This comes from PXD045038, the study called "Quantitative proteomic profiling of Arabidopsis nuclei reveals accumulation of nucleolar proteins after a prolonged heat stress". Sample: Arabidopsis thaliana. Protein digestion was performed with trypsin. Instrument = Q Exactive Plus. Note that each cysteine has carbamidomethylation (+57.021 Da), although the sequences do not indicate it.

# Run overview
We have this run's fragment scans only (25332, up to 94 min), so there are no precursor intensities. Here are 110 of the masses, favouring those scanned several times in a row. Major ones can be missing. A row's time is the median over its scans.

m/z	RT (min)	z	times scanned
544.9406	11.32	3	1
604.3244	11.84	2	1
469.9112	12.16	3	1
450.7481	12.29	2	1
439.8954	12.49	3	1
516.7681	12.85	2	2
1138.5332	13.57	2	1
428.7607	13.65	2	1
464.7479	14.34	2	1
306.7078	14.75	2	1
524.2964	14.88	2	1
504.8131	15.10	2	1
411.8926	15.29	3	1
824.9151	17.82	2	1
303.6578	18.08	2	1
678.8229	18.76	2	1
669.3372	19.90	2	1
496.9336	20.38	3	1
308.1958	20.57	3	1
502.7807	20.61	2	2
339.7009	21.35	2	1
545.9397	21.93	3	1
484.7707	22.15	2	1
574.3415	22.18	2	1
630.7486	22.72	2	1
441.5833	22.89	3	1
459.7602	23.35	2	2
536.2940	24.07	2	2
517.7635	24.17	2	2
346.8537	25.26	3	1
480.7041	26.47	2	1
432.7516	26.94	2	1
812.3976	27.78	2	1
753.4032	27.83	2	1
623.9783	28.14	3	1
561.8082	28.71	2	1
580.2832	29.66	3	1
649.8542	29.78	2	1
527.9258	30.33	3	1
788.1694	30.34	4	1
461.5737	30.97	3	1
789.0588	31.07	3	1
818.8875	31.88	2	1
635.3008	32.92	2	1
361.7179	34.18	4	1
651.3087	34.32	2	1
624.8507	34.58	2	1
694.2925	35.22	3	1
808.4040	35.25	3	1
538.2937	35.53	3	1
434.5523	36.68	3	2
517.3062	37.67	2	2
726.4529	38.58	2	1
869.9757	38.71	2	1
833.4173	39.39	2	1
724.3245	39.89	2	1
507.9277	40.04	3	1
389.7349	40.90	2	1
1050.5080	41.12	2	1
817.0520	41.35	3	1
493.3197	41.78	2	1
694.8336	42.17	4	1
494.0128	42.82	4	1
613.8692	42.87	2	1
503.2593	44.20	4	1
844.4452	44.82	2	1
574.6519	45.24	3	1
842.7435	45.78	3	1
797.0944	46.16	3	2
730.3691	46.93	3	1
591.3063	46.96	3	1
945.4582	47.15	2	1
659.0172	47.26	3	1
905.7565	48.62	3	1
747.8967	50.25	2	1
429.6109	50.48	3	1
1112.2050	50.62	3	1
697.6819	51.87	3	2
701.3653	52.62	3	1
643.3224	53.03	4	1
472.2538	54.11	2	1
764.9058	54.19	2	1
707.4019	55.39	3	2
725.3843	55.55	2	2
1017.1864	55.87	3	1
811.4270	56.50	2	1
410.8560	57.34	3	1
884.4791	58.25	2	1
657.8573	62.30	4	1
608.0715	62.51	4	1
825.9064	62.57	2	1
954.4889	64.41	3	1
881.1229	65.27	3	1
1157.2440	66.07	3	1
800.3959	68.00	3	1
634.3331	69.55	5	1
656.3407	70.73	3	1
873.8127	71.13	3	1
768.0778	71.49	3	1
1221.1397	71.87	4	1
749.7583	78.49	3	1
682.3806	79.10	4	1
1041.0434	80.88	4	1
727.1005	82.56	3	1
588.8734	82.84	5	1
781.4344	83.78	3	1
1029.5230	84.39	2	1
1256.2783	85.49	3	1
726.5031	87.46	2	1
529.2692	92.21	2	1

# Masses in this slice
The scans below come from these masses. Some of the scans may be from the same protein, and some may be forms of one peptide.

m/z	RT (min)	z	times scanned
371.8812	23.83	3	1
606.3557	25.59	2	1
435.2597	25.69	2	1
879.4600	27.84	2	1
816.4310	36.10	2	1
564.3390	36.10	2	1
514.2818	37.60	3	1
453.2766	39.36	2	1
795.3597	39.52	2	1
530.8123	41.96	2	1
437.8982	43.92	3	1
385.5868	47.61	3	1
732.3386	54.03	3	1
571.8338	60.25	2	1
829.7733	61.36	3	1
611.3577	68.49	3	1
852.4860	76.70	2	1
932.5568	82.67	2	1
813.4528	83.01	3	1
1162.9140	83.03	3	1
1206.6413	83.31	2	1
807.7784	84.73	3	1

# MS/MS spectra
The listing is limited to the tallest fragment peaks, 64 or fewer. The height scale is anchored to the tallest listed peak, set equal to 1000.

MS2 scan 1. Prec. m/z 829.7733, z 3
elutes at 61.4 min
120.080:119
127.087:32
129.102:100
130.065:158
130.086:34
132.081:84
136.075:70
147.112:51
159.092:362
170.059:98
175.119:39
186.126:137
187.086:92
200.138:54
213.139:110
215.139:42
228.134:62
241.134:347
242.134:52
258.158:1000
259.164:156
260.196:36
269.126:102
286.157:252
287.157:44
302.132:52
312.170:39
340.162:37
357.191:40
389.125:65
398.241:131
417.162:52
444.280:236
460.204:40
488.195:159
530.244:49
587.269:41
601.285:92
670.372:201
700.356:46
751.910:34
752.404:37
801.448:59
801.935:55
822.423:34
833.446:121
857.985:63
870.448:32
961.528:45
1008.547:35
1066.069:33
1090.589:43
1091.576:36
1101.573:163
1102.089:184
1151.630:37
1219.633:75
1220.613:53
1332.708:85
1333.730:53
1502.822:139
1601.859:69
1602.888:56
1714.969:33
Assignments: [(147.112, "y1 +K"), (260.196, "y2 +L"), (444.280, "y4 +PS"), (670.372, "y6 +PE"), (833.446, "y7 +Y"), (961.528, "y8 +K"), (1090.589, "y9 +E"), (1219.633, "y10 +E"), (1332.708, "y11 +L"), (1502.822, "y13 +GL"), (751.910, "y13 2+"), (1601.859, "y14 +V"), (801.448, "y14 2+"), (1714.969, "y15 +I"), (857.985, "y15 2+"), (1008.547, "y18 2+ +SDV"), (1066.069, "y19 2+ +D"), (1101.573, "y20 2+ +A"), (286.157, "b2 +WV"), (357.191, "b3 +A"), (129.102, "y1-H2O"), (130.086, "y1-NH3"), (258.158, "a2"), (417.162, "DSDV internal"), (136.075, "immonium Y"), (159.092, "immonium W")]
Candidates, best first:
1. WVADSDVIVGLLEEKYPEPSLK (confidence 0.99)
Source protein: Glutathione S-transferase DHAR2 (DHAR2, Q9FRL8)

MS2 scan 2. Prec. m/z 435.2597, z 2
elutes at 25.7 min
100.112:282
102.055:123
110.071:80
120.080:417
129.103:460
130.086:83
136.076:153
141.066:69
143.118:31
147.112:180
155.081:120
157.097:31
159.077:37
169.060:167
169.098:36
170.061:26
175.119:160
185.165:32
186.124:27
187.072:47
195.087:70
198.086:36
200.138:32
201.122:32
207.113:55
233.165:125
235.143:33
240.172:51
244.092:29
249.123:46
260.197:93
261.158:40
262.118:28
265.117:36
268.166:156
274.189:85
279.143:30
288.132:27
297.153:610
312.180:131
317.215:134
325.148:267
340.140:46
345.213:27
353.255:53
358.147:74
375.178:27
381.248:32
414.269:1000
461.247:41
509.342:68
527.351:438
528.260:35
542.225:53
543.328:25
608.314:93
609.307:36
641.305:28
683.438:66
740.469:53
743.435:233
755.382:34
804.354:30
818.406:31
Assignments: [(147.112, "y1 +K"), (260.197, "y2 +I"), (317.215, "y3 +G"), (414.269, "y4 +P"), (527.351, "y5 +L"), (683.438, "y7 +GV"), (740.469, "y8 +G"), (187.072, "b2 +EG"), (244.092, "b3 +G"), (129.103, "y1-H2O"), (130.086, "y1-NH3"), (169.060, "b2-H2O"), (325.148, "b4-H2O"), (102.055, "a1"), (159.077, "a2"), (268.166, "LPG internal"), (381.248, "LPGI internal"), (170.061, "b2-H2O M+1")]
Candidates, best first:
1. EGGVLPGIK (confidence 0.99)
Source protein: Fructose-bisphosphate aldolase 8, cytosolic (FBA8, Q9LF98)

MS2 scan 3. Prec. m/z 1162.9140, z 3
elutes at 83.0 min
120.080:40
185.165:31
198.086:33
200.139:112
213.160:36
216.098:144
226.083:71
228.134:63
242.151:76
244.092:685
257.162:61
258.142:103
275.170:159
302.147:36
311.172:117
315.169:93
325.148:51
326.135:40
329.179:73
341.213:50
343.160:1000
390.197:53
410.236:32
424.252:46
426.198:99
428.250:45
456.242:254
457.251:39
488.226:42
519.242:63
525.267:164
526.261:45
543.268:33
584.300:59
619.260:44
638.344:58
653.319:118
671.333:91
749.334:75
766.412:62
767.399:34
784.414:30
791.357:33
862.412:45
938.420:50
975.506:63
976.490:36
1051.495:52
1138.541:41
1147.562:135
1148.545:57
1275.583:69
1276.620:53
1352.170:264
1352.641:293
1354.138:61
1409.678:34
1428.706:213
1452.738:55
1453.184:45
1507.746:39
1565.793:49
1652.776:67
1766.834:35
Assignments: [(275.170, "y2 +QK"), (390.197, "y3 +D"), (519.242, "y4 +E"), (749.334, "y6 +TE"), (862.412, "y7 +L"), (975.506, "y8 +L"), (1147.562, "y10 +GD"), (1428.706, "y13 +PAL"), (1565.793, "y14 +H"), (1352.170, "y24 2+"), (244.092, "b2 +NE"), (343.160, "b3 +V"), (456.242, "b4 +I"), (584.300, "b5 +Q"), (671.333, "b6 +S"), (784.414, "b7 +I"), (257.162, "y2-H2O"), (258.142, "y2-NH3"), (1507.746, "y27-NH3 2+"), (226.083, "b2-H2O"), (325.148, "b3-H2O"), (326.135, "b3-NH3"), (653.319, "b6-H2O"), (766.412, "b7-H2O"), (767.399, "b7-NH3"), (216.098, "a2"), (315.169, "a3"), (428.250, "a4"), (185.165, "VI-CO internal"), (213.160, "VI internal"), (242.151, "IQ internal"), (302.147, "PGF internal"), (311.172, "IQS-H2O internal"), (329.179, "IQS internal"), (488.226, "PGFW internal"), (120.080, "immonium F")]
Candidates, best first:
1. NEVIQSIPGFWMTAFLSHPALGDLLTEEDQK (confidence 0.99)
Source protein: NAP1-related protein 1 (NRP1, Q9CA59)

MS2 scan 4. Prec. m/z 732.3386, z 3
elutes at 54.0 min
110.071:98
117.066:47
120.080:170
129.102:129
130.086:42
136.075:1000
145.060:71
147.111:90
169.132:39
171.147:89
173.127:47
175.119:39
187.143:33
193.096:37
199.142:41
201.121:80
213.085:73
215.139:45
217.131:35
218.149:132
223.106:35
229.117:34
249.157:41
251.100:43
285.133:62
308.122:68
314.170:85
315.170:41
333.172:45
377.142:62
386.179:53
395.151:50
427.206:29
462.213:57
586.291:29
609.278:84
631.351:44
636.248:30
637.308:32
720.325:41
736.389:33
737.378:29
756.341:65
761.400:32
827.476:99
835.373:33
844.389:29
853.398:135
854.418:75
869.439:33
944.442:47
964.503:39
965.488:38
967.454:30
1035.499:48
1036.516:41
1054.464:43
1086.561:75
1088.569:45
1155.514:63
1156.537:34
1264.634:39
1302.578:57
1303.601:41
Assignments: [(147.111, "y1 +K"), (218.149, "y2 +A"), (333.172, "y3 +D"), (462.213, "y4 +E"), (853.398, "y7 +PFF"), (427.206, "y7 2+"), (967.454, "y8 +N"), (1054.464, "y9 +S"), (1155.514, "y10 +T"), (1302.578, "y11 +F"), (844.389, "y14 2+ +TFH"), (944.442, "y16 2+ +SI"), (145.060, "b2 +SG"), (308.122, "b3 +Y"), (395.151, "b4 +S"), (609.278, "b6 +IT"), (756.341, "b7 +F"), (720.325, "b13 2+"), (129.102, "y1-H2O"), (130.086, "y1-NH3"), (201.121, "y2-NH3"), (315.170, "y3-H2O"), (835.373, "y14-H2O 2+"), (377.142, "b4-H2O"), (117.066, "a2"), (223.106, "YS-CO internal"), (251.100, "YS internal"), (285.133, "FH internal"), (386.179, "TFH internal"), (110.071, "immonium H"), (120.080, "immonium F"), (136.075, "immonium Y")]
Candidates, best first:
1. SGYSITFHFTSNPFFEDAK (confidence 0.99)
Source protein: NAP1-related protein 1 (NRP1, Q9CA59)

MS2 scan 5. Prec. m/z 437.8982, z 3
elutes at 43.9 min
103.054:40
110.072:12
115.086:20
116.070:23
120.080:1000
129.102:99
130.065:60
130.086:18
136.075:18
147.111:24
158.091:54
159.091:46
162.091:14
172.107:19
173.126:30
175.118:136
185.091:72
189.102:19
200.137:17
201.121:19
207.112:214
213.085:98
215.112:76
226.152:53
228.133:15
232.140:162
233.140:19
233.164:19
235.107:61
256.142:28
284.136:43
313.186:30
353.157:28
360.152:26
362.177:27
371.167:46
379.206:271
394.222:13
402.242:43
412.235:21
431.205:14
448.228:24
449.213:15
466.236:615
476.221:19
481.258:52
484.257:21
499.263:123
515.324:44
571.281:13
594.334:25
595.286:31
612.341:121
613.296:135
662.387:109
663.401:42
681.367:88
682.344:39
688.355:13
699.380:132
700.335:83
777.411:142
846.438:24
Assignments: [(175.118, "y1 +R"), (232.140, "y2 +G"), (379.206, "y3 +F"), (466.236, "y4 +S"), (613.296, "y5 +F"), (700.335, "y6 +S"), (226.152, "b2 +KP"), (412.235, "b3 +W"), (499.263, "b4 +S"), (612.341, "b5 +L"), (699.380, "b6 +S"), (846.438, "b7 +F"), (158.091, "y1-NH3"), (215.112, "y2-NH3"), (362.177, "y3-NH3"), (448.228, "y4-H2O"), (449.213, "y4-NH3"), (595.286, "y5-H2O"), (394.222, "b3-H2O"), (481.258, "b4-H2O"), (594.334, "b5-H2O"), (681.367, "b6-H2O"), (682.344, "b6-NH3"), (173.126, "SL-CO internal"), (201.121, "SL internal"), (207.112, "SF-CO internal"), (235.107, "SF internal"), (256.142, "PW-CO internal"), (284.136, "PW internal"), (353.157, "PWS-H2O internal"), (371.167, "PWS internal"), (571.281, "PWSLS internal"), (120.080, "immonium F"), (159.091, "immonium W")]
Candidates, best first:
1. KPWSLSFSFGR (confidence 0.99)
Source protein: Fructose-bisphosphate aldolase 8, cytosolic (FBA8, Q9LF98) (or a close relative)

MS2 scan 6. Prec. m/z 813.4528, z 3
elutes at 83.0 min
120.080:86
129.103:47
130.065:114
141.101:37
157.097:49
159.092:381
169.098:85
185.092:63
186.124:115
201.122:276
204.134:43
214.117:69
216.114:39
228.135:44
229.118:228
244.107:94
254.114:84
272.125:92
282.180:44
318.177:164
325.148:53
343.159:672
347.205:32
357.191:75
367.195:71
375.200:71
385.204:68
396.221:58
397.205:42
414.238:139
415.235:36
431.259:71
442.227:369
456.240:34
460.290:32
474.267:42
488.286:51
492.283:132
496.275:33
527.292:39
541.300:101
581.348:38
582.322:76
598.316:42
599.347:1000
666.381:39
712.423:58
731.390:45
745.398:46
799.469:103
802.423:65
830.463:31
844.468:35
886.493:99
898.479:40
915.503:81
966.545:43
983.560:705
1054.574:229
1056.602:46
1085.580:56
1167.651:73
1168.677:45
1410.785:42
Assignments: [(204.134, "y2 +GK"), (318.177, "y3 +N"), (431.259, "y4 +I"), (599.347, "y6 +PA"), (712.423, "y7 +I"), (799.469, "y8 +S"), (886.493, "y9 +S"), (983.560, "y10 +P"), (492.283, "y10 2+"), (1054.574, "y11 +A"), (1167.651, "y12 +L"), (1410.785, "y14 +GW"), (229.118, "b2 +DL"), (343.159, "b3 +N"), (442.227, "b4 +V"), (541.300, "b5 +V"), (598.316, "b6 +G"), (745.398, "b7 +F"), (802.423, "b8 +G"), (915.503, "b9 +L"), (1085.580, "b11 +IG"), (129.103, "y1-H2O"), (186.124, "y2-H2O"), (414.238, "y4-NH3"), (582.322, "y6-NH3"), (325.148, "b3-H2O"), (898.479, "b9-NH3"), (201.122, "a2"), (141.101, "AP-CO internal"), (157.097, "VG internal"), (169.098, "AP internal"), (185.092, "PS internal"), (214.117, "NV internal"), (216.114, "GW-CO internal"), (228.135, "LN internal"), (244.107, "GW internal"), (254.114, "PSS-H2O internal"), (272.125, "PSS internal"), (282.180, "LAP internal"), (357.191, "IGW internal"), (375.200, "GFGL internal"), (396.221, "PAIN internal"), (120.080, "immonium F"), (159.092, "immonium W")]
Candidates, best first:
1. DLNVVGFGLIGWLAPSSIPAINGK (confidence 0.99)
Source protein: Photosystem I subunit O (PSAO, Q949Q5)

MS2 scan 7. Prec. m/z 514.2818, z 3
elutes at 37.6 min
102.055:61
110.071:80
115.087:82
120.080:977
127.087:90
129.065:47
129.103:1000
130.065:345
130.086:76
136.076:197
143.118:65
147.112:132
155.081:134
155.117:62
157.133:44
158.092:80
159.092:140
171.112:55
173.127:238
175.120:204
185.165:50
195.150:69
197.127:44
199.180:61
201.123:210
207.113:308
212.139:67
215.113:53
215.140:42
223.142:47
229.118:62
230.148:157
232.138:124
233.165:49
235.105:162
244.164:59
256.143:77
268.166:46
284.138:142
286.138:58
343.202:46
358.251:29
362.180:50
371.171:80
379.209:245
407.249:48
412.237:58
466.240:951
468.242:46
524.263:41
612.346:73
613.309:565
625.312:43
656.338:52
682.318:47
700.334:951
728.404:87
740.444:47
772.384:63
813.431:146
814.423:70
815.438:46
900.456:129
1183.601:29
Compared with scan 5, the neutral mass is about 229.15 Da heavier. Recurring here: scan 5's y1, y2, y3, y4, y5 and y6. Shifted by that mass: that scan's b4 to 728.404 (b6 here).
Assignments: [(175.120, "y1 +R"), (232.138, "y2 +G"), (379.209, "y3 +F"), (466.240, "y4 +S"), (613.309, "y5 +F"), (700.334, "y6 +S"), (813.431, "y7 +L"), (900.456, "y8 +S"), (1183.601, "y10 +PW"), (656.338, "y11 2+ +K"), (230.148, "b2 +TK"), (358.251, "b3 +K"), (728.404, "b6 +PWS"), (158.092, "y1-NH3"), (215.113, "y2-NH3"), (362.180, "y3-NH3"), (682.318, "y6-H2O"), (212.139, "b2-H2O"), (171.112, "b3-NH3 2+"), (412.237, "b7-H2O 2+"), (173.127, "SL-CO internal"), (201.123, "SL internal"), (207.113, "SF-CO internal"), (235.105, "SF internal"), (256.143, "PW-CO internal"), (284.138, "PW internal"), (371.171, "PWS internal"), (120.080, "immonium F"), (159.092, "immonium W")]
Candidates, best first:
1. TKKPWSLSFSFGR (confidence 0.98)
Source protein: Fructose-bisphosphate aldolase 8, cytosolic (FBA8, Q9LF98) (or a close relative)

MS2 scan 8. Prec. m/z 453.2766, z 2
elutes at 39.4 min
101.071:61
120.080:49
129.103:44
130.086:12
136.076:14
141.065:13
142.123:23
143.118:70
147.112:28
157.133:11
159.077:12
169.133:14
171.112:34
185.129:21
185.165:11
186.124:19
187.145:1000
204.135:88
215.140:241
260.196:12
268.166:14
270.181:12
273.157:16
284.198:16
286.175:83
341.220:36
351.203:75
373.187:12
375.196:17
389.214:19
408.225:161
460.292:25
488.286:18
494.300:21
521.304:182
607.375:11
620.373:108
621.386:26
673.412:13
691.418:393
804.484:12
Assignments: [(147.112, "y1 +K"), (204.135, "y2 +G"), (351.203, "y3 +F"), (408.225, "y4 +G"), (521.304, "y5 +L"), (620.373, "y6 +V"), (691.418, "y7 +A"), (804.484, "y8 +L"), (215.140, "b2 +TL"), (286.175, "b3 +A"), (129.103, "y1-H2O"), (130.086, "y1-NH3"), (186.124, "y2-H2O"), (268.166, "b3-H2O"), (187.145, "a2"), (143.118, "AV-CO internal"), (157.133, "LA-CO internal"), (171.112, "AV internal"), (185.129, "LA internal"), (270.181, "VLG internal"), (284.198, "LAV internal"), (341.220, "AVLG internal"), (120.080, "immonium F")]
Candidates, best first:
1. TLAVLGFGK (confidence 0.99)
Source protein: D-3-phosphoglycerate dehydrogenase 1, chloroplastic (PGDH1, O49485) (or a close relative)

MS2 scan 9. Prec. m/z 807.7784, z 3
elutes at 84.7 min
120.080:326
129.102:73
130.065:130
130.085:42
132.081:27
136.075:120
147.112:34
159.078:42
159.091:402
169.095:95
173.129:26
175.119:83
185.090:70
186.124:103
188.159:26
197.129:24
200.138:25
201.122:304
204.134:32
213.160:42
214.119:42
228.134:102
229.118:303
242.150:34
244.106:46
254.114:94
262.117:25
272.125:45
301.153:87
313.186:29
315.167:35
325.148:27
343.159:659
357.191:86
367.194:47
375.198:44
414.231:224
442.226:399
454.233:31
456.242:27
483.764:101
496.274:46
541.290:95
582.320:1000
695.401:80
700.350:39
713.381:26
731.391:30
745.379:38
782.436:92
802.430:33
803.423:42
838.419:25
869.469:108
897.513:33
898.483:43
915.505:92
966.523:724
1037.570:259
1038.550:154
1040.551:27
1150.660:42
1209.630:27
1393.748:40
Relative to scan 6, this peptide measures about 17.02 Da lighter. Recurring here: that scan's b2, b3, b4, b5, b9 and y2. Shifted by that mass: scan 6's y3 to 301.153, y4 to 414.231, y6 to 582.320, y7 to 695.401, y8 to 782.436.
Assignments: [(147.112, "y1 +K"), (204.134, "y2 +G"), (301.153, "y3 +N(-17.03)"), (414.231, "y4 +I"), (582.320, "y6 +PA"), (695.401, "y7 +I"), (782.436, "y8 +S"), (869.469, "y9 +S"), (966.523, "y10 +P"), (483.764, "y10 2+"), (1037.570, "y11 +A"), (1150.660, "y12 +L"), (1393.748, "y14 +GW"), (229.118, "b2 +DL"), (343.159, "b3 +N"), (442.226, "b4 +V"), (541.290, "b5 +V"), (745.379, "b7 +GF"), (915.505, "b9 +GL"), (129.102, "y1-H2O"), (130.085, "y1-NH3"), (186.124, "y2-H2O"), (325.148, "b3-H2O"), (201.122, "a2"), (315.167, "a3"), (169.095, "AP internal"), (185.090, "PS internal"), (200.138, "LN-CO internal"), (214.119, "NV internal"), (228.134, "LN internal"), (244.106, "GW internal"), (254.114, "PSS-H2O internal"), (262.117, "GFG internal"), (272.125, "PSS internal"), (313.186, "NVV internal"), (357.191, "IGW internal"), (375.198, "GFGL internal"), (120.080, "immonium F"), (159.091, "immonium W")]
Candidates, best first:
1. DLNVVGFGLIGWLAPSSIPAIN(-17.03)GK (confidence 0.75)
Source protein: Photosystem I subunit O (PSAO, Q949Q5), if the peptide is right

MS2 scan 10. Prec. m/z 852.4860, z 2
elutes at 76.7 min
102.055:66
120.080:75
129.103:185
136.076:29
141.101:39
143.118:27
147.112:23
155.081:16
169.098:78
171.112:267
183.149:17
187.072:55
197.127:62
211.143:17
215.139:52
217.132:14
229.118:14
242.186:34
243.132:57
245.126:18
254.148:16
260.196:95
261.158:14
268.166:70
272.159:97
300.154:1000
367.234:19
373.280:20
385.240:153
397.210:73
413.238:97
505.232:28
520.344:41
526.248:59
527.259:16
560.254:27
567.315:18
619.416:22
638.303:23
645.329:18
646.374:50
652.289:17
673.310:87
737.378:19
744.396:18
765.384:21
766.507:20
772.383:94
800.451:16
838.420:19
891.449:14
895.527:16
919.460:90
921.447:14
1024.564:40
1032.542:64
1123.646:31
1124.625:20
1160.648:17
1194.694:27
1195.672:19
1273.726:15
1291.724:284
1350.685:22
Assignments: [(260.196, "y2 +KL"), (373.280, "y3 +L"), (520.344, "y4 +F"), (619.416, "y5 +V"), (895.527, "y7 +EF"), (1024.564, "y8 +E"), (1123.646, "y9 +V"), (1291.724, "y11 +PA"), (646.374, "y11 2+"), (171.112, "b2 +IG"), (300.154, "b3 +E"), (413.238, "b4 +I"), (242.186, "y2-H2O"), (1273.726, "y11-H2O"), (143.118, "a2"), (272.159, "a3"), (385.240, "a4"), (141.101, "PA-CO internal"), (169.098, "PA internal"), (183.149, "IP-CO internal"), (187.072, "GE internal"), (211.143, "IP internal"), (215.139, "EI-CO internal"), (229.118, "VE internal"), (243.132, "EI internal"), (261.158, "FL internal"), (268.166, "PAV internal"), (526.248, "PAVEE internal"), (102.055, "immonium E"), (120.080, "immonium F")]
Candidates, best first:
1. IGEIPAVEEFVFLKL (confidence 0.99)
Source protein: D-3-phosphoglycerate dehydrogenase 1, chloroplastic (PGDH1, O49485)

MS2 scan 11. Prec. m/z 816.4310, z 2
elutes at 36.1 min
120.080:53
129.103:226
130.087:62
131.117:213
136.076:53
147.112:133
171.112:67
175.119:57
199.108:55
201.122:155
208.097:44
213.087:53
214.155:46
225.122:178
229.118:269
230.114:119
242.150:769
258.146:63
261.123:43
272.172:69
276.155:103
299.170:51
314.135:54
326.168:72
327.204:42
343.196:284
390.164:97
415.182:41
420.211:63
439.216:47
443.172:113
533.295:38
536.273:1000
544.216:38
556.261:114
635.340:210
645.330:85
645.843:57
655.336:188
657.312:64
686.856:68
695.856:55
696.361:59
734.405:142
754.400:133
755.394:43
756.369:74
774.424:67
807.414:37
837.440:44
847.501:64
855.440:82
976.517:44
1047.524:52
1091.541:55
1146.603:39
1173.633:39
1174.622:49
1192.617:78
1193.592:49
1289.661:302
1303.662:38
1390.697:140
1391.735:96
Assignments: [(147.112, "y1 +K"), (276.155, "y2 +E"), (439.216, "y3 +Y"), (536.273, "y4 +P"), (635.340, "y5 +V"), (734.405, "y6 +V"), (847.501, "y7 +I"), (976.517, "y8 +E"), (1091.541, "y9 +D"), (1192.617, "y10 +T"), (1289.661, "y11 +P"), (645.330, "y11 2+"), (1390.697, "y12 +T"), (695.856, "y12 2+"), (242.150, "b2 +IQ"), (343.196, "b3 +T"), (129.103, "y1-H2O"), (130.087, "y1-NH3"), (258.146, "y2-H2O"), (686.856, "y12-H2O 2+"), (225.122, "b2-NH3"), (326.168, "b3-NH3"), (214.155, "a2"), (807.414, "precursor-H2O 2+"), (171.112, "TP-CO internal"), (199.108, "TP internal"), (230.114, "QT internal"), (261.123, "PY internal"), (314.135, "PTD internal"), (390.164, "PYE internal"), (415.182, "TPTD internal"), (443.172, "PTDE internal"), (556.261, "PTDEI internal"), (136.076, "immonium Y"), (696.361, "y12 2+ M+1")]
Candidates, best first:
1. IQTPTDEIVVPYEK (confidence 0.99)
Source protein: UTP--glucose-1-phosphate uridylyltransferase 2 (UGP2, Q9M9P3)

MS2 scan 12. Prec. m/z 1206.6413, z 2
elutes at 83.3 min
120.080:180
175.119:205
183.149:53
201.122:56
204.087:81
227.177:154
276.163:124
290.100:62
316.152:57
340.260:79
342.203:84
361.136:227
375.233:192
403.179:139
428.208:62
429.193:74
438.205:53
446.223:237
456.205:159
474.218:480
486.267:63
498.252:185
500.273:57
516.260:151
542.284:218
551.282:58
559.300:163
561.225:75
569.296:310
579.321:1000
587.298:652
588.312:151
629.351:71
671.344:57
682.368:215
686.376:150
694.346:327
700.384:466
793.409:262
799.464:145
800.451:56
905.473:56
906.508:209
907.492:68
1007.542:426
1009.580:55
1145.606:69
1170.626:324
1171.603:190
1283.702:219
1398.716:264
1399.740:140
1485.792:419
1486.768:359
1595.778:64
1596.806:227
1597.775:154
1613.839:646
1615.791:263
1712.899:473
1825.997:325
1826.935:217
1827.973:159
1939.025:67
Assignments: [(175.119, "y1 +R"), (276.163, "y2 +T"), (375.233, "y3 +V"), (579.321, "y5 +GF"), (694.346, "y6 +D"), (793.409, "y7 +V"), (906.508, "y8 +L"), (1007.542, "y9 +T"), (1170.626, "y10 +Y"), (1283.702, "y11 +L"), (1398.716, "y12 +D"), (1613.839, "y14 +QS"), (1712.899, "y15 +V"), (1825.997, "y16 +L"), (1939.025, "y17 +L"), (361.136, "b4"), (474.218, "b5 +L"), (587.298, "b6 +L"), (700.384, "b7 +L"), (799.464, "b8 +V"), (1595.778, "y14-H2O"), (1596.806, "y14-NH3"), (456.205, "b5-H2O"), (569.296, "b6-H2O"), (682.368, "b7-H2O"), (446.223, "a5"), (201.122, "VT internal"), (227.177, "LL internal"), (290.100, "SSD internal"), (316.152, "SDL internal"), (340.260, "LLL internal"), (342.203, "DLL internal"), (403.179, "SSDL internal"), (120.080, "immonium F")]
Candidates, best first:
1. ASSDLLLVQSDLYTLVDGFVTR (confidence 0.99)
Source protein: UTP--glucose-1-phosphate uridylyltransferase 2 (UGP2, Q9M9P3)

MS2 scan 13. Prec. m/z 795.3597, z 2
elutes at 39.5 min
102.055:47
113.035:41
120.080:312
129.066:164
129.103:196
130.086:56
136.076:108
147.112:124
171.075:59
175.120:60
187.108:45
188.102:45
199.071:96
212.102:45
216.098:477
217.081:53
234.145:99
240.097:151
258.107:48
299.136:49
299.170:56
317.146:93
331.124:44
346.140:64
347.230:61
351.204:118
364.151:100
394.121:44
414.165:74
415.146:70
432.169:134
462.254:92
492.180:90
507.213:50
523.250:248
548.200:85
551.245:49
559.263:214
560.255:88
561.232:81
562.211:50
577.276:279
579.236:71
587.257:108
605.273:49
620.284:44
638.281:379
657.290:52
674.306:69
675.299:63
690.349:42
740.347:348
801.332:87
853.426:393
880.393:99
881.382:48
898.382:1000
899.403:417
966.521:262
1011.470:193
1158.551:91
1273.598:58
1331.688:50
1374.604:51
Assignments: no assignments
Candidates, best first: unidentified

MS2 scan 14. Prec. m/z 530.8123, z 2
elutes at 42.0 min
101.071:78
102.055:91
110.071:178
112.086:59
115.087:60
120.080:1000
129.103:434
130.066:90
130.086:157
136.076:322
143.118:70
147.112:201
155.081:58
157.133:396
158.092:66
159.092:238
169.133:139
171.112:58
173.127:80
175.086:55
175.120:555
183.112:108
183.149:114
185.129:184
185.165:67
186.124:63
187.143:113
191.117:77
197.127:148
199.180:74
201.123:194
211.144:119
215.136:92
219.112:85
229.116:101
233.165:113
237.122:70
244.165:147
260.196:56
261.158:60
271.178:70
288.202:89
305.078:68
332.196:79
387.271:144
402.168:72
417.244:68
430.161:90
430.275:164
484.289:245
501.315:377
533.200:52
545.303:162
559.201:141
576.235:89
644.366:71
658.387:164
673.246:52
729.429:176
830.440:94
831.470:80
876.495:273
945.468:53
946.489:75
Assignments: [(175.120, "y1 +R"), (430.275, "y4 +GVV"), (545.303, "y5 +D"), (658.387, "y6 +I"), (729.429, "y7 +A"), (876.495, "y8 +F"), (185.129, "b2 +AI"), (332.196, "b3 +F"), (158.092, "y1-NH3"), (157.133, "a2"), (112.086, "immonium R-NH3"), (120.080, "immonium F")]
Candidates, best first:
1. AIFAIDGVVR (confidence 0.99)
Source protein: NifU-like protein 5, mitochondrial (NIFU5, Q9C8J2)

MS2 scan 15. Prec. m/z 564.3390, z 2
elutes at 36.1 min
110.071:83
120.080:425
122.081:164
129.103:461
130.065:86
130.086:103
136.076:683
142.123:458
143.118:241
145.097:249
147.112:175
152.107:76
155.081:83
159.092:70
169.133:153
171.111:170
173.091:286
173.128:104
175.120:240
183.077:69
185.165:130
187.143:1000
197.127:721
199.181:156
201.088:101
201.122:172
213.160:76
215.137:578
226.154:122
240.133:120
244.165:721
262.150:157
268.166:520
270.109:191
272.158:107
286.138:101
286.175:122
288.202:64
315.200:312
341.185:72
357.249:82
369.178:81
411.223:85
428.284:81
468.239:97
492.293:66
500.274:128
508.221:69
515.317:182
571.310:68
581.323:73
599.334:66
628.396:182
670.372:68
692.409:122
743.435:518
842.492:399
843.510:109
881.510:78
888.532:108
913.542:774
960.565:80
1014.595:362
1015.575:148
Assignments: [(147.112, "y1 +K"), (244.165, "y2 +P"), (315.200, "y3 +A"), (428.284, "y4 +L"), (515.317, "y5 +S"), (628.396, "y6 +L"), (743.435, "y7 +D"), (842.492, "y8 +V"), (913.542, "y9 +A"), (1014.595, "y10 +T"), (215.137, "b2 +IT"), (286.175, "b3 +A"), (500.274, "b5 +VD"), (129.103, "y1-H2O"), (130.086, "y1-NH3"), (226.154, "y2-H2O"), (197.127, "b2-H2O"), (268.166, "b3-H2O"), (187.143, "a2"), (143.118, "AV-CO internal"), (145.097, "TA-CO internal"), (155.081, "TA-H2O internal"), (171.111, "AV internal"), (173.091, "TA internal"), (173.128, "LS-CO internal"), (201.122, "LS internal"), (272.158, "TAV internal"), (286.138, "AVD internal")]
Candidates, best first:
1. ITAVDLSLAPK (confidence 0.99)
Source protein: Glutathione S-transferase DHAR2 (DHAR2, Q9FRL8)

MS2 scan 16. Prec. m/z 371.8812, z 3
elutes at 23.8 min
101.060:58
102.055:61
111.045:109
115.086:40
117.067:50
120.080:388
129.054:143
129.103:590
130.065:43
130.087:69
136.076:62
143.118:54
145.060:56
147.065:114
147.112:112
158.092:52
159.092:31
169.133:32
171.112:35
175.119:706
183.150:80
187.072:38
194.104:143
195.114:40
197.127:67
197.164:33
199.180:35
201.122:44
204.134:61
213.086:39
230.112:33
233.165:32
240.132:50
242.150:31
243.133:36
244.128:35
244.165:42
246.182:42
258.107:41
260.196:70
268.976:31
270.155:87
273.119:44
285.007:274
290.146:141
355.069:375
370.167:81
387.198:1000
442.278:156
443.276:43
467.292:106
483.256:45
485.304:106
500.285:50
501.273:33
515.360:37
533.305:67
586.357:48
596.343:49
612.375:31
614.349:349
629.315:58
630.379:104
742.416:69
Assignments: [(175.119, "y1 +R"), (290.146, "y2 +D"), (387.198, "y3 +P"), (194.104, "y3 2+"), (500.285, "y4 +I"), (629.315, "y5 +E"), (742.416, "y6 +L"), (145.060, "b2 +SG"), (244.128, "b3 +V"), (485.304, "b5 +KL"), (614.349, "b6 +E"), (158.092, "y1-NH3"), (273.119, "y2-NH3"), (370.167, "y3-NH3"), (483.256, "y4-NH3"), (467.292, "b5-H2O"), (596.343, "b6-H2O"), (117.067, "a2"), (586.357, "a6"), (213.086, "PD internal"), (243.133, "LE internal"), (102.055, "immonium E")]
Candidates, best first:
1. SGVKLEIPDR (confidence 0.99)
Source protein: UTP--glucose-1-phosphate uridylyltransferase 2 (UGP2, Q9M9P3)

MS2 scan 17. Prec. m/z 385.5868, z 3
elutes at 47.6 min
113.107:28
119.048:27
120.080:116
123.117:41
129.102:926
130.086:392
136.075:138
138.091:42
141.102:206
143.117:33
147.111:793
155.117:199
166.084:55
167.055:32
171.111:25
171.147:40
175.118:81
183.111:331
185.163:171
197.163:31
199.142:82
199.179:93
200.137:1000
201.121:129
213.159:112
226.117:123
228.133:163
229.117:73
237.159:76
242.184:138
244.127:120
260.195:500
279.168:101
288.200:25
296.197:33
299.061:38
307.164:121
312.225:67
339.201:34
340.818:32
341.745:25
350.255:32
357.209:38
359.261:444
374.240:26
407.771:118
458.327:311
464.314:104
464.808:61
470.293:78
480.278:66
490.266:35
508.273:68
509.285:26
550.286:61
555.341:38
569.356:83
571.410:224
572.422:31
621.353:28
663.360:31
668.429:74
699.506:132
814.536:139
Assignments: [(147.111, "y1 +K"), (260.195, "y2 +L"), (359.261, "y3 +V"), (458.327, "y4 +V"), (571.410, "y5 +L"), (699.506, "y6 +K"), (350.255, "y6 2+"), (814.536, "y7 +D"), (407.771, "y7 2+"), (464.314, "y8 2+ +L"), (228.133, "b2 +NL"), (129.102, "y1-H2O"), (130.086, "y1-NH3"), (242.184, "y2-H2O"), (341.745, "y6-NH3 2+"), (200.137, "a2"), (171.147, "VV-CO internal"), (185.163, "LV-CO internal"), (199.142, "VV internal"), (201.121, "LD-CO internal"), (213.159, "LV internal"), (229.117, "LD internal"), (244.127, "DK internal"), (312.225, "LVV internal"), (357.209, "LDK internal"), (470.293, "LLDK internal")]
Candidates, best first:
1. NLLDKLVVLK (confidence 0.99)
Source protein: UTP--glucose-1-phosphate uridylyltransferase 2 (UGP2, Q9M9P3)

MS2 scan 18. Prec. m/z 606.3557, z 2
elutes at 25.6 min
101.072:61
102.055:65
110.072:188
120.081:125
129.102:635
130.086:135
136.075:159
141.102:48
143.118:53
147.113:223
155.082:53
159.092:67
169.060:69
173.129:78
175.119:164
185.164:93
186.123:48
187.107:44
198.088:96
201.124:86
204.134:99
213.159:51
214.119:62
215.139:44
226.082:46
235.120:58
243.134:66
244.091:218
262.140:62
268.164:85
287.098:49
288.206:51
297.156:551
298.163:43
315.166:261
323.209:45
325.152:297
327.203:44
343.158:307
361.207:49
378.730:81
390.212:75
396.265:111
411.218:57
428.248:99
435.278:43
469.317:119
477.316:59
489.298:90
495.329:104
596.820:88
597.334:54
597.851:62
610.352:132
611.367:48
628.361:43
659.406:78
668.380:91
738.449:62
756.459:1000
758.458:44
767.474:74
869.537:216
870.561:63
Compared with scan 2, this peptide measures about 342.19 Da heavier. Recurring here: scan 2's b3 and y1. Moved by the same mass: that scan's y3 to 659.406 (y6 here), y4 to 756.459 (y7 here), y5 to 869.537 (y8 here).
Assignments: [(147.113, "y1 +K"), (262.140, "y2 +D"), (361.207, "y3 +V"), (489.298, "y4 +K"), (659.406, "y6 +GI"), (756.459, "y7 +P"), (378.730, "y7 2+"), (869.537, "y8 +L"), (435.278, "y8 2+"), (244.091, "b3 +EGG"), (343.158, "b4 +V"), (129.102, "y1-H2O"), (130.086, "y1-NH3"), (738.449, "y7-H2O"), (169.060, "b2-H2O"), (226.082, "b3-H2O"), (325.152, "b4-H2O"), (102.055, "a1"), (315.166, "a4"), (597.851, "precursor-NH3 2+"), (214.119, "GGV internal"), (268.164, "LPG internal"), (327.203, "GGVL internal"), (495.329, "PGIKV internal"), (610.352, "PGIKVD internal")]
Candidates, best first:
1. EGGVLPGIKVDK (confidence 0.99)
Source protein: Fructose-bisphosphate aldolase 8, cytosolic (FBA8, Q9LF98)

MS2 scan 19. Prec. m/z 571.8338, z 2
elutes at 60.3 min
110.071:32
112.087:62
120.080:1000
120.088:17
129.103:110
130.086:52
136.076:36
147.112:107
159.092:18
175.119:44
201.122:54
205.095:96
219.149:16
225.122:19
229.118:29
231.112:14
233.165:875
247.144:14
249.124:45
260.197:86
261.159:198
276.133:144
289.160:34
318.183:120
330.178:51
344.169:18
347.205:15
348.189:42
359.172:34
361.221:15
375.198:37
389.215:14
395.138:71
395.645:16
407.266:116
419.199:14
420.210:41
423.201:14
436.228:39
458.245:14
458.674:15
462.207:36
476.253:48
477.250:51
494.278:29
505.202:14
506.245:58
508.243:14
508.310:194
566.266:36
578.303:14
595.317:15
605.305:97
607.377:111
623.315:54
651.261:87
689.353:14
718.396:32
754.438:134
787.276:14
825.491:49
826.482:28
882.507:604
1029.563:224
Assignments: [(147.112, "y1 +K"), (260.197, "y2 +L"), (407.266, "y3 +F"), (508.310, "y4 +T"), (607.377, "y5 +V"), (754.438, "y6 +F"), (825.491, "y7 +A"), (882.507, "y8 +G"), (1029.563, "y9 +F"), (261.159, "b2 +IF"), (318.183, "b3 +G"), (389.215, "b4 +A"), (129.103, "y1-H2O"), (130.086, "y1-NH3"), (718.396, "b7-H2O"), (233.165, "a2"), (361.221, "a4"), (201.122, "VT internal"), (205.095, "FG internal"), (219.149, "FV-CO internal"), (231.112, "TF-H2O internal"), (247.144, "FV internal"), (249.124, "TF internal"), (276.133, "FGA internal"), (330.178, "FVT-H2O internal"), (348.189, "FVT internal"), (375.198, "GAFV internal"), (423.201, "FGAF internal"), (120.080, "immonium F")]
Candidates, best first:
1. IFGAFVTFLK (confidence 0.99)
Source protein: Glutathione S-transferase DHAR2 (DHAR2, Q9FRL8)

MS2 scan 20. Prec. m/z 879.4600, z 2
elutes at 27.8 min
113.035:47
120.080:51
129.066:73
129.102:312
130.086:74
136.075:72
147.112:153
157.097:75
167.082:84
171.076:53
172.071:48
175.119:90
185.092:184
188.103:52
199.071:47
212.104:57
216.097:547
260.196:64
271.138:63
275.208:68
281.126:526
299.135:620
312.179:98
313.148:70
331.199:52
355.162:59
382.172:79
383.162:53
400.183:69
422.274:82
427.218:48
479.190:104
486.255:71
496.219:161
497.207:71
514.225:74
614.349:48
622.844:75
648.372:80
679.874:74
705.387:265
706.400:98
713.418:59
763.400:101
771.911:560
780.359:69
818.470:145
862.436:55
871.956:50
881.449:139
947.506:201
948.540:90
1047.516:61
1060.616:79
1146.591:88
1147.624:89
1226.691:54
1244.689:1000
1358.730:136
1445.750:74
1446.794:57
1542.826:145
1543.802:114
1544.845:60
Assignments: [(147.112, "y1 +K"), (275.208, "y2 +K"), (422.274, "y3 +F"), (648.372, "y5 +PE"), (705.387, "y6 +G"), (818.470, "y7 +L"), (947.506, "y8 +E"), (1060.616, "y9 +I"), (1147.624, "y10 +S"), (1244.689, "y11 +P"), (622.844, "y11 2+"), (1358.730, "y12 +N"), (679.874, "y12 2+"), (1445.750, "y13 +S"), (1542.826, "y14 +P"), (771.911, "y14 2+"), (216.097, "b2 +TN"), (313.148, "b3 +P"), (400.183, "b4 +S"), (514.225, "b5 +N"), (129.102, "y1-H2O"), (130.086, "y1-NH3"), (1226.691, "y11-H2O"), (763.400, "y14-NH3 2+"), (199.071, "b2-NH3"), (382.172, "b4-H2O"), (383.162, "b4-NH3"), (496.219, "b5-H2O"), (497.207, "b5-NH3"), (188.103, "a2"), (157.097, "PS-CO internal"), (167.082, "PS-H2O internal"), (185.092, "PS internal"), (212.104, "NP internal"), (281.126, "NPS-H2O internal"), (299.135, "NPS internal"), (427.218, "PSIE internal"), (120.080, "immonium F")]
Candidates, best first:
1. TNPSNPSIELGPEFKK (confidence 0.99)
Source protein: UTP--glucose-1-phosphate uridylyltransferase 2 (UGP2, Q9M9P3)

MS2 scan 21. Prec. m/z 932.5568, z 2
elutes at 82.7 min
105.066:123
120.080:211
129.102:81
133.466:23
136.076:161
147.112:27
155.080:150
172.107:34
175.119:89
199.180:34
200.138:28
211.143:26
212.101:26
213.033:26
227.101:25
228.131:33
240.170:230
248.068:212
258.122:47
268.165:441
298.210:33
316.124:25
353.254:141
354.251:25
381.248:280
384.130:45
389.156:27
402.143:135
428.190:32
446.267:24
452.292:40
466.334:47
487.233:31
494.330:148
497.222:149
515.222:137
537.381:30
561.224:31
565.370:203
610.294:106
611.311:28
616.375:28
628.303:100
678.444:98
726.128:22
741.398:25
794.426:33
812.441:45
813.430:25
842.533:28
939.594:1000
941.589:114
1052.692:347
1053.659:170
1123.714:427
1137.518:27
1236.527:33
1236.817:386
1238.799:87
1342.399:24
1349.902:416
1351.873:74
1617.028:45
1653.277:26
Assignments: [(175.119, "y1 +R"), (446.267, "y4 +TIG"), (616.375, "y6 +GI"), (842.533, "y8 +IL"), (939.594, "y9 +P"), (1052.692, "y10 +L"), (1123.714, "y11 +A"), (1236.817, "y12 +L"), (1349.902, "y13 +I"), (1617.028, "y16 +PGI"), (248.068, "b2 +SC"), (402.143, "b4 +PG"), (515.222, "b5 +I"), (628.303, "b6 +I"), (741.398, "b7 +L"), (812.441, "b8 +A"), (384.130, "b4-H2O"), (497.222, "b5-H2O"), (610.294, "b6-H2O"), (794.426, "b8-H2O"), (487.233, "a5"), (155.080, "PG internal"), (211.143, "LP internal"), (268.165, "PGI internal"), (298.210, "ILA internal"), (381.248, "PGII internal"), (494.330, "PGIIL internal"), (565.370, "PGIILA internal")]
Candidates, best first:
1. SCPGIILALPILGITIGR (confidence 0.99)
Source protein: Trans-cinnamate 4-monooxygenase (CYP73A5, P92994)

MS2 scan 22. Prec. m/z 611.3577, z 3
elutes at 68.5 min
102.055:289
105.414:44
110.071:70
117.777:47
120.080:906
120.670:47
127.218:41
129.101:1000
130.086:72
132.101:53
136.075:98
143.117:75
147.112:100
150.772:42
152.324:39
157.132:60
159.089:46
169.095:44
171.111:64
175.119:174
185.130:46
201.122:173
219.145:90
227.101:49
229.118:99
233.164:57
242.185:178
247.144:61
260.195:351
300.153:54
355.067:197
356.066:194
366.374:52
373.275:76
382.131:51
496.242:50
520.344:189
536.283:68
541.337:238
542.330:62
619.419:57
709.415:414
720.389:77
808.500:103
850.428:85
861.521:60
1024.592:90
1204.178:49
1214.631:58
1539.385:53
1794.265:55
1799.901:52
Compared with scan 10, this peptide measures about 128.09 Da heavier. Shared peaks include scan 10's y2, y3, y4 and y5. Moved by the same mass: scan 10's b4 to 541.337 (b5 here).
Assignments: [(132.101, "y1 +L"), (260.195, "y2 +K"), (373.275, "y3 +L"), (520.344, "y4 +F"), (619.419, "y5 +V"), (1024.592, "y8 +EEF"), (242.185, "b2 +KI"), (541.337, "b5 +GEI"), (709.415, "b7 +PA"), (808.500, "b8 +V"), (300.153, "IGE internal"), (102.055, "immonium E"), (120.080, "immonium F")]
Candidates, best first:
1. KIGEIPAVEEFVFLKL (confidence 0.99)
Source protein: D-3-phosphoglycerate dehydrogenase 1, chloroplastic (PGDH1, O49485)

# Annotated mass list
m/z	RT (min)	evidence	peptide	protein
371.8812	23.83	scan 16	SGVKLEIPDR	UGP2
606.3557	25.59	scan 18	EGGVLPGIKVDK	FBA8
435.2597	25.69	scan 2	EGGVLPGIK	FBA8
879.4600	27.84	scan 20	TNPSNPSIELGPEFKK	UGP2
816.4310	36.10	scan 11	IQTPTDEIVVPYEK	UGP2
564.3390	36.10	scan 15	ITAVDLSLAPK	DHAR2
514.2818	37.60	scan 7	TKKPWSLSFSFGR	FBA8 (or a close relative)
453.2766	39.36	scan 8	TLAVLGFGK	PGDH1 (or a close relative)
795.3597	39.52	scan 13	unlabelled	-
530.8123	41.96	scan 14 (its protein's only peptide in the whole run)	AIFAIDGVVR	NIFU5 (rests on one peptide)
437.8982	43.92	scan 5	KPWSLSFSFGR	FBA8 (or a close relative)
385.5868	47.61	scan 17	NLLDKLVVLK	UGP2
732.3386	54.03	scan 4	SGYSITFHFTSNPFFEDAK	NRP1
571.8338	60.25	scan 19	IFGAFVTFLK	DHAR2
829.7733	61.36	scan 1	WVADSDVIVGLLEEKYPEPSLK	DHAR2
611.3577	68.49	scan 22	KIGEIPAVEEFVFLKL	PGDH1
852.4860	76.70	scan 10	IGEIPAVEEFVFLKL	PGDH1
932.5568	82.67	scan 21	SCPGIILALPILGITIGR	CYP73A5
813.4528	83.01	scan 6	DLNVVGFGLIGWLAPSSIPAINGK	PSAO
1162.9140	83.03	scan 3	NEVIQSIPGFWMTAFLSHPALGDLLTEEDQK	NRP1
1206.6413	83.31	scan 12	ASSDLLLVQSDLYTLVDGFVTR	UGP2
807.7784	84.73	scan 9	DLNVVGFGLIGWLAPSSIPAIN(-17.03)GK (uncertain)	PSAO, if the peptide is right

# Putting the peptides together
- Scans 1, 15 and 19: 3 peptides of Glutathione S-transferase DHAR2 (DHAR2, Q9FRL8). These scans cover residues 69-90, 102-111 and 147-157 of its 213 residues.
- Scans 2, 5, 7 and 18: 4 peptides of Fructose-bisphosphate aldolase 8, cytosolic (FBA8, Q9LF98). These scans cover residues 95-106 and 286-298 of its 358 residues. 2 of the peptides could also come from a close relative.
- Scans 3 and 4: 2 peptides of NAP1-related protein 1 (NRP1, Q9CA59). These scans cover residues 71-101 and 119-137 of its 256 residues.
- Scans 8, 10 and 22: 3 peptides of D-3-phosphoglycerate dehydrogenase 1, chloroplastic (PGDH1, O49485). These scans cover residues 202-210 and 588-603 of its 603 residues. 1 of the peptides could also come from a close relative.
- Scans 11, 12, 16, 17 and 20: 5 peptides of UTP--glucose-1-phosphate uridylyltransferase 2 (UGP2, Q9M9P3). These scans cover residues 49-62, 75-84, 361-382, 387-402 and 446-455 of its 469 residues.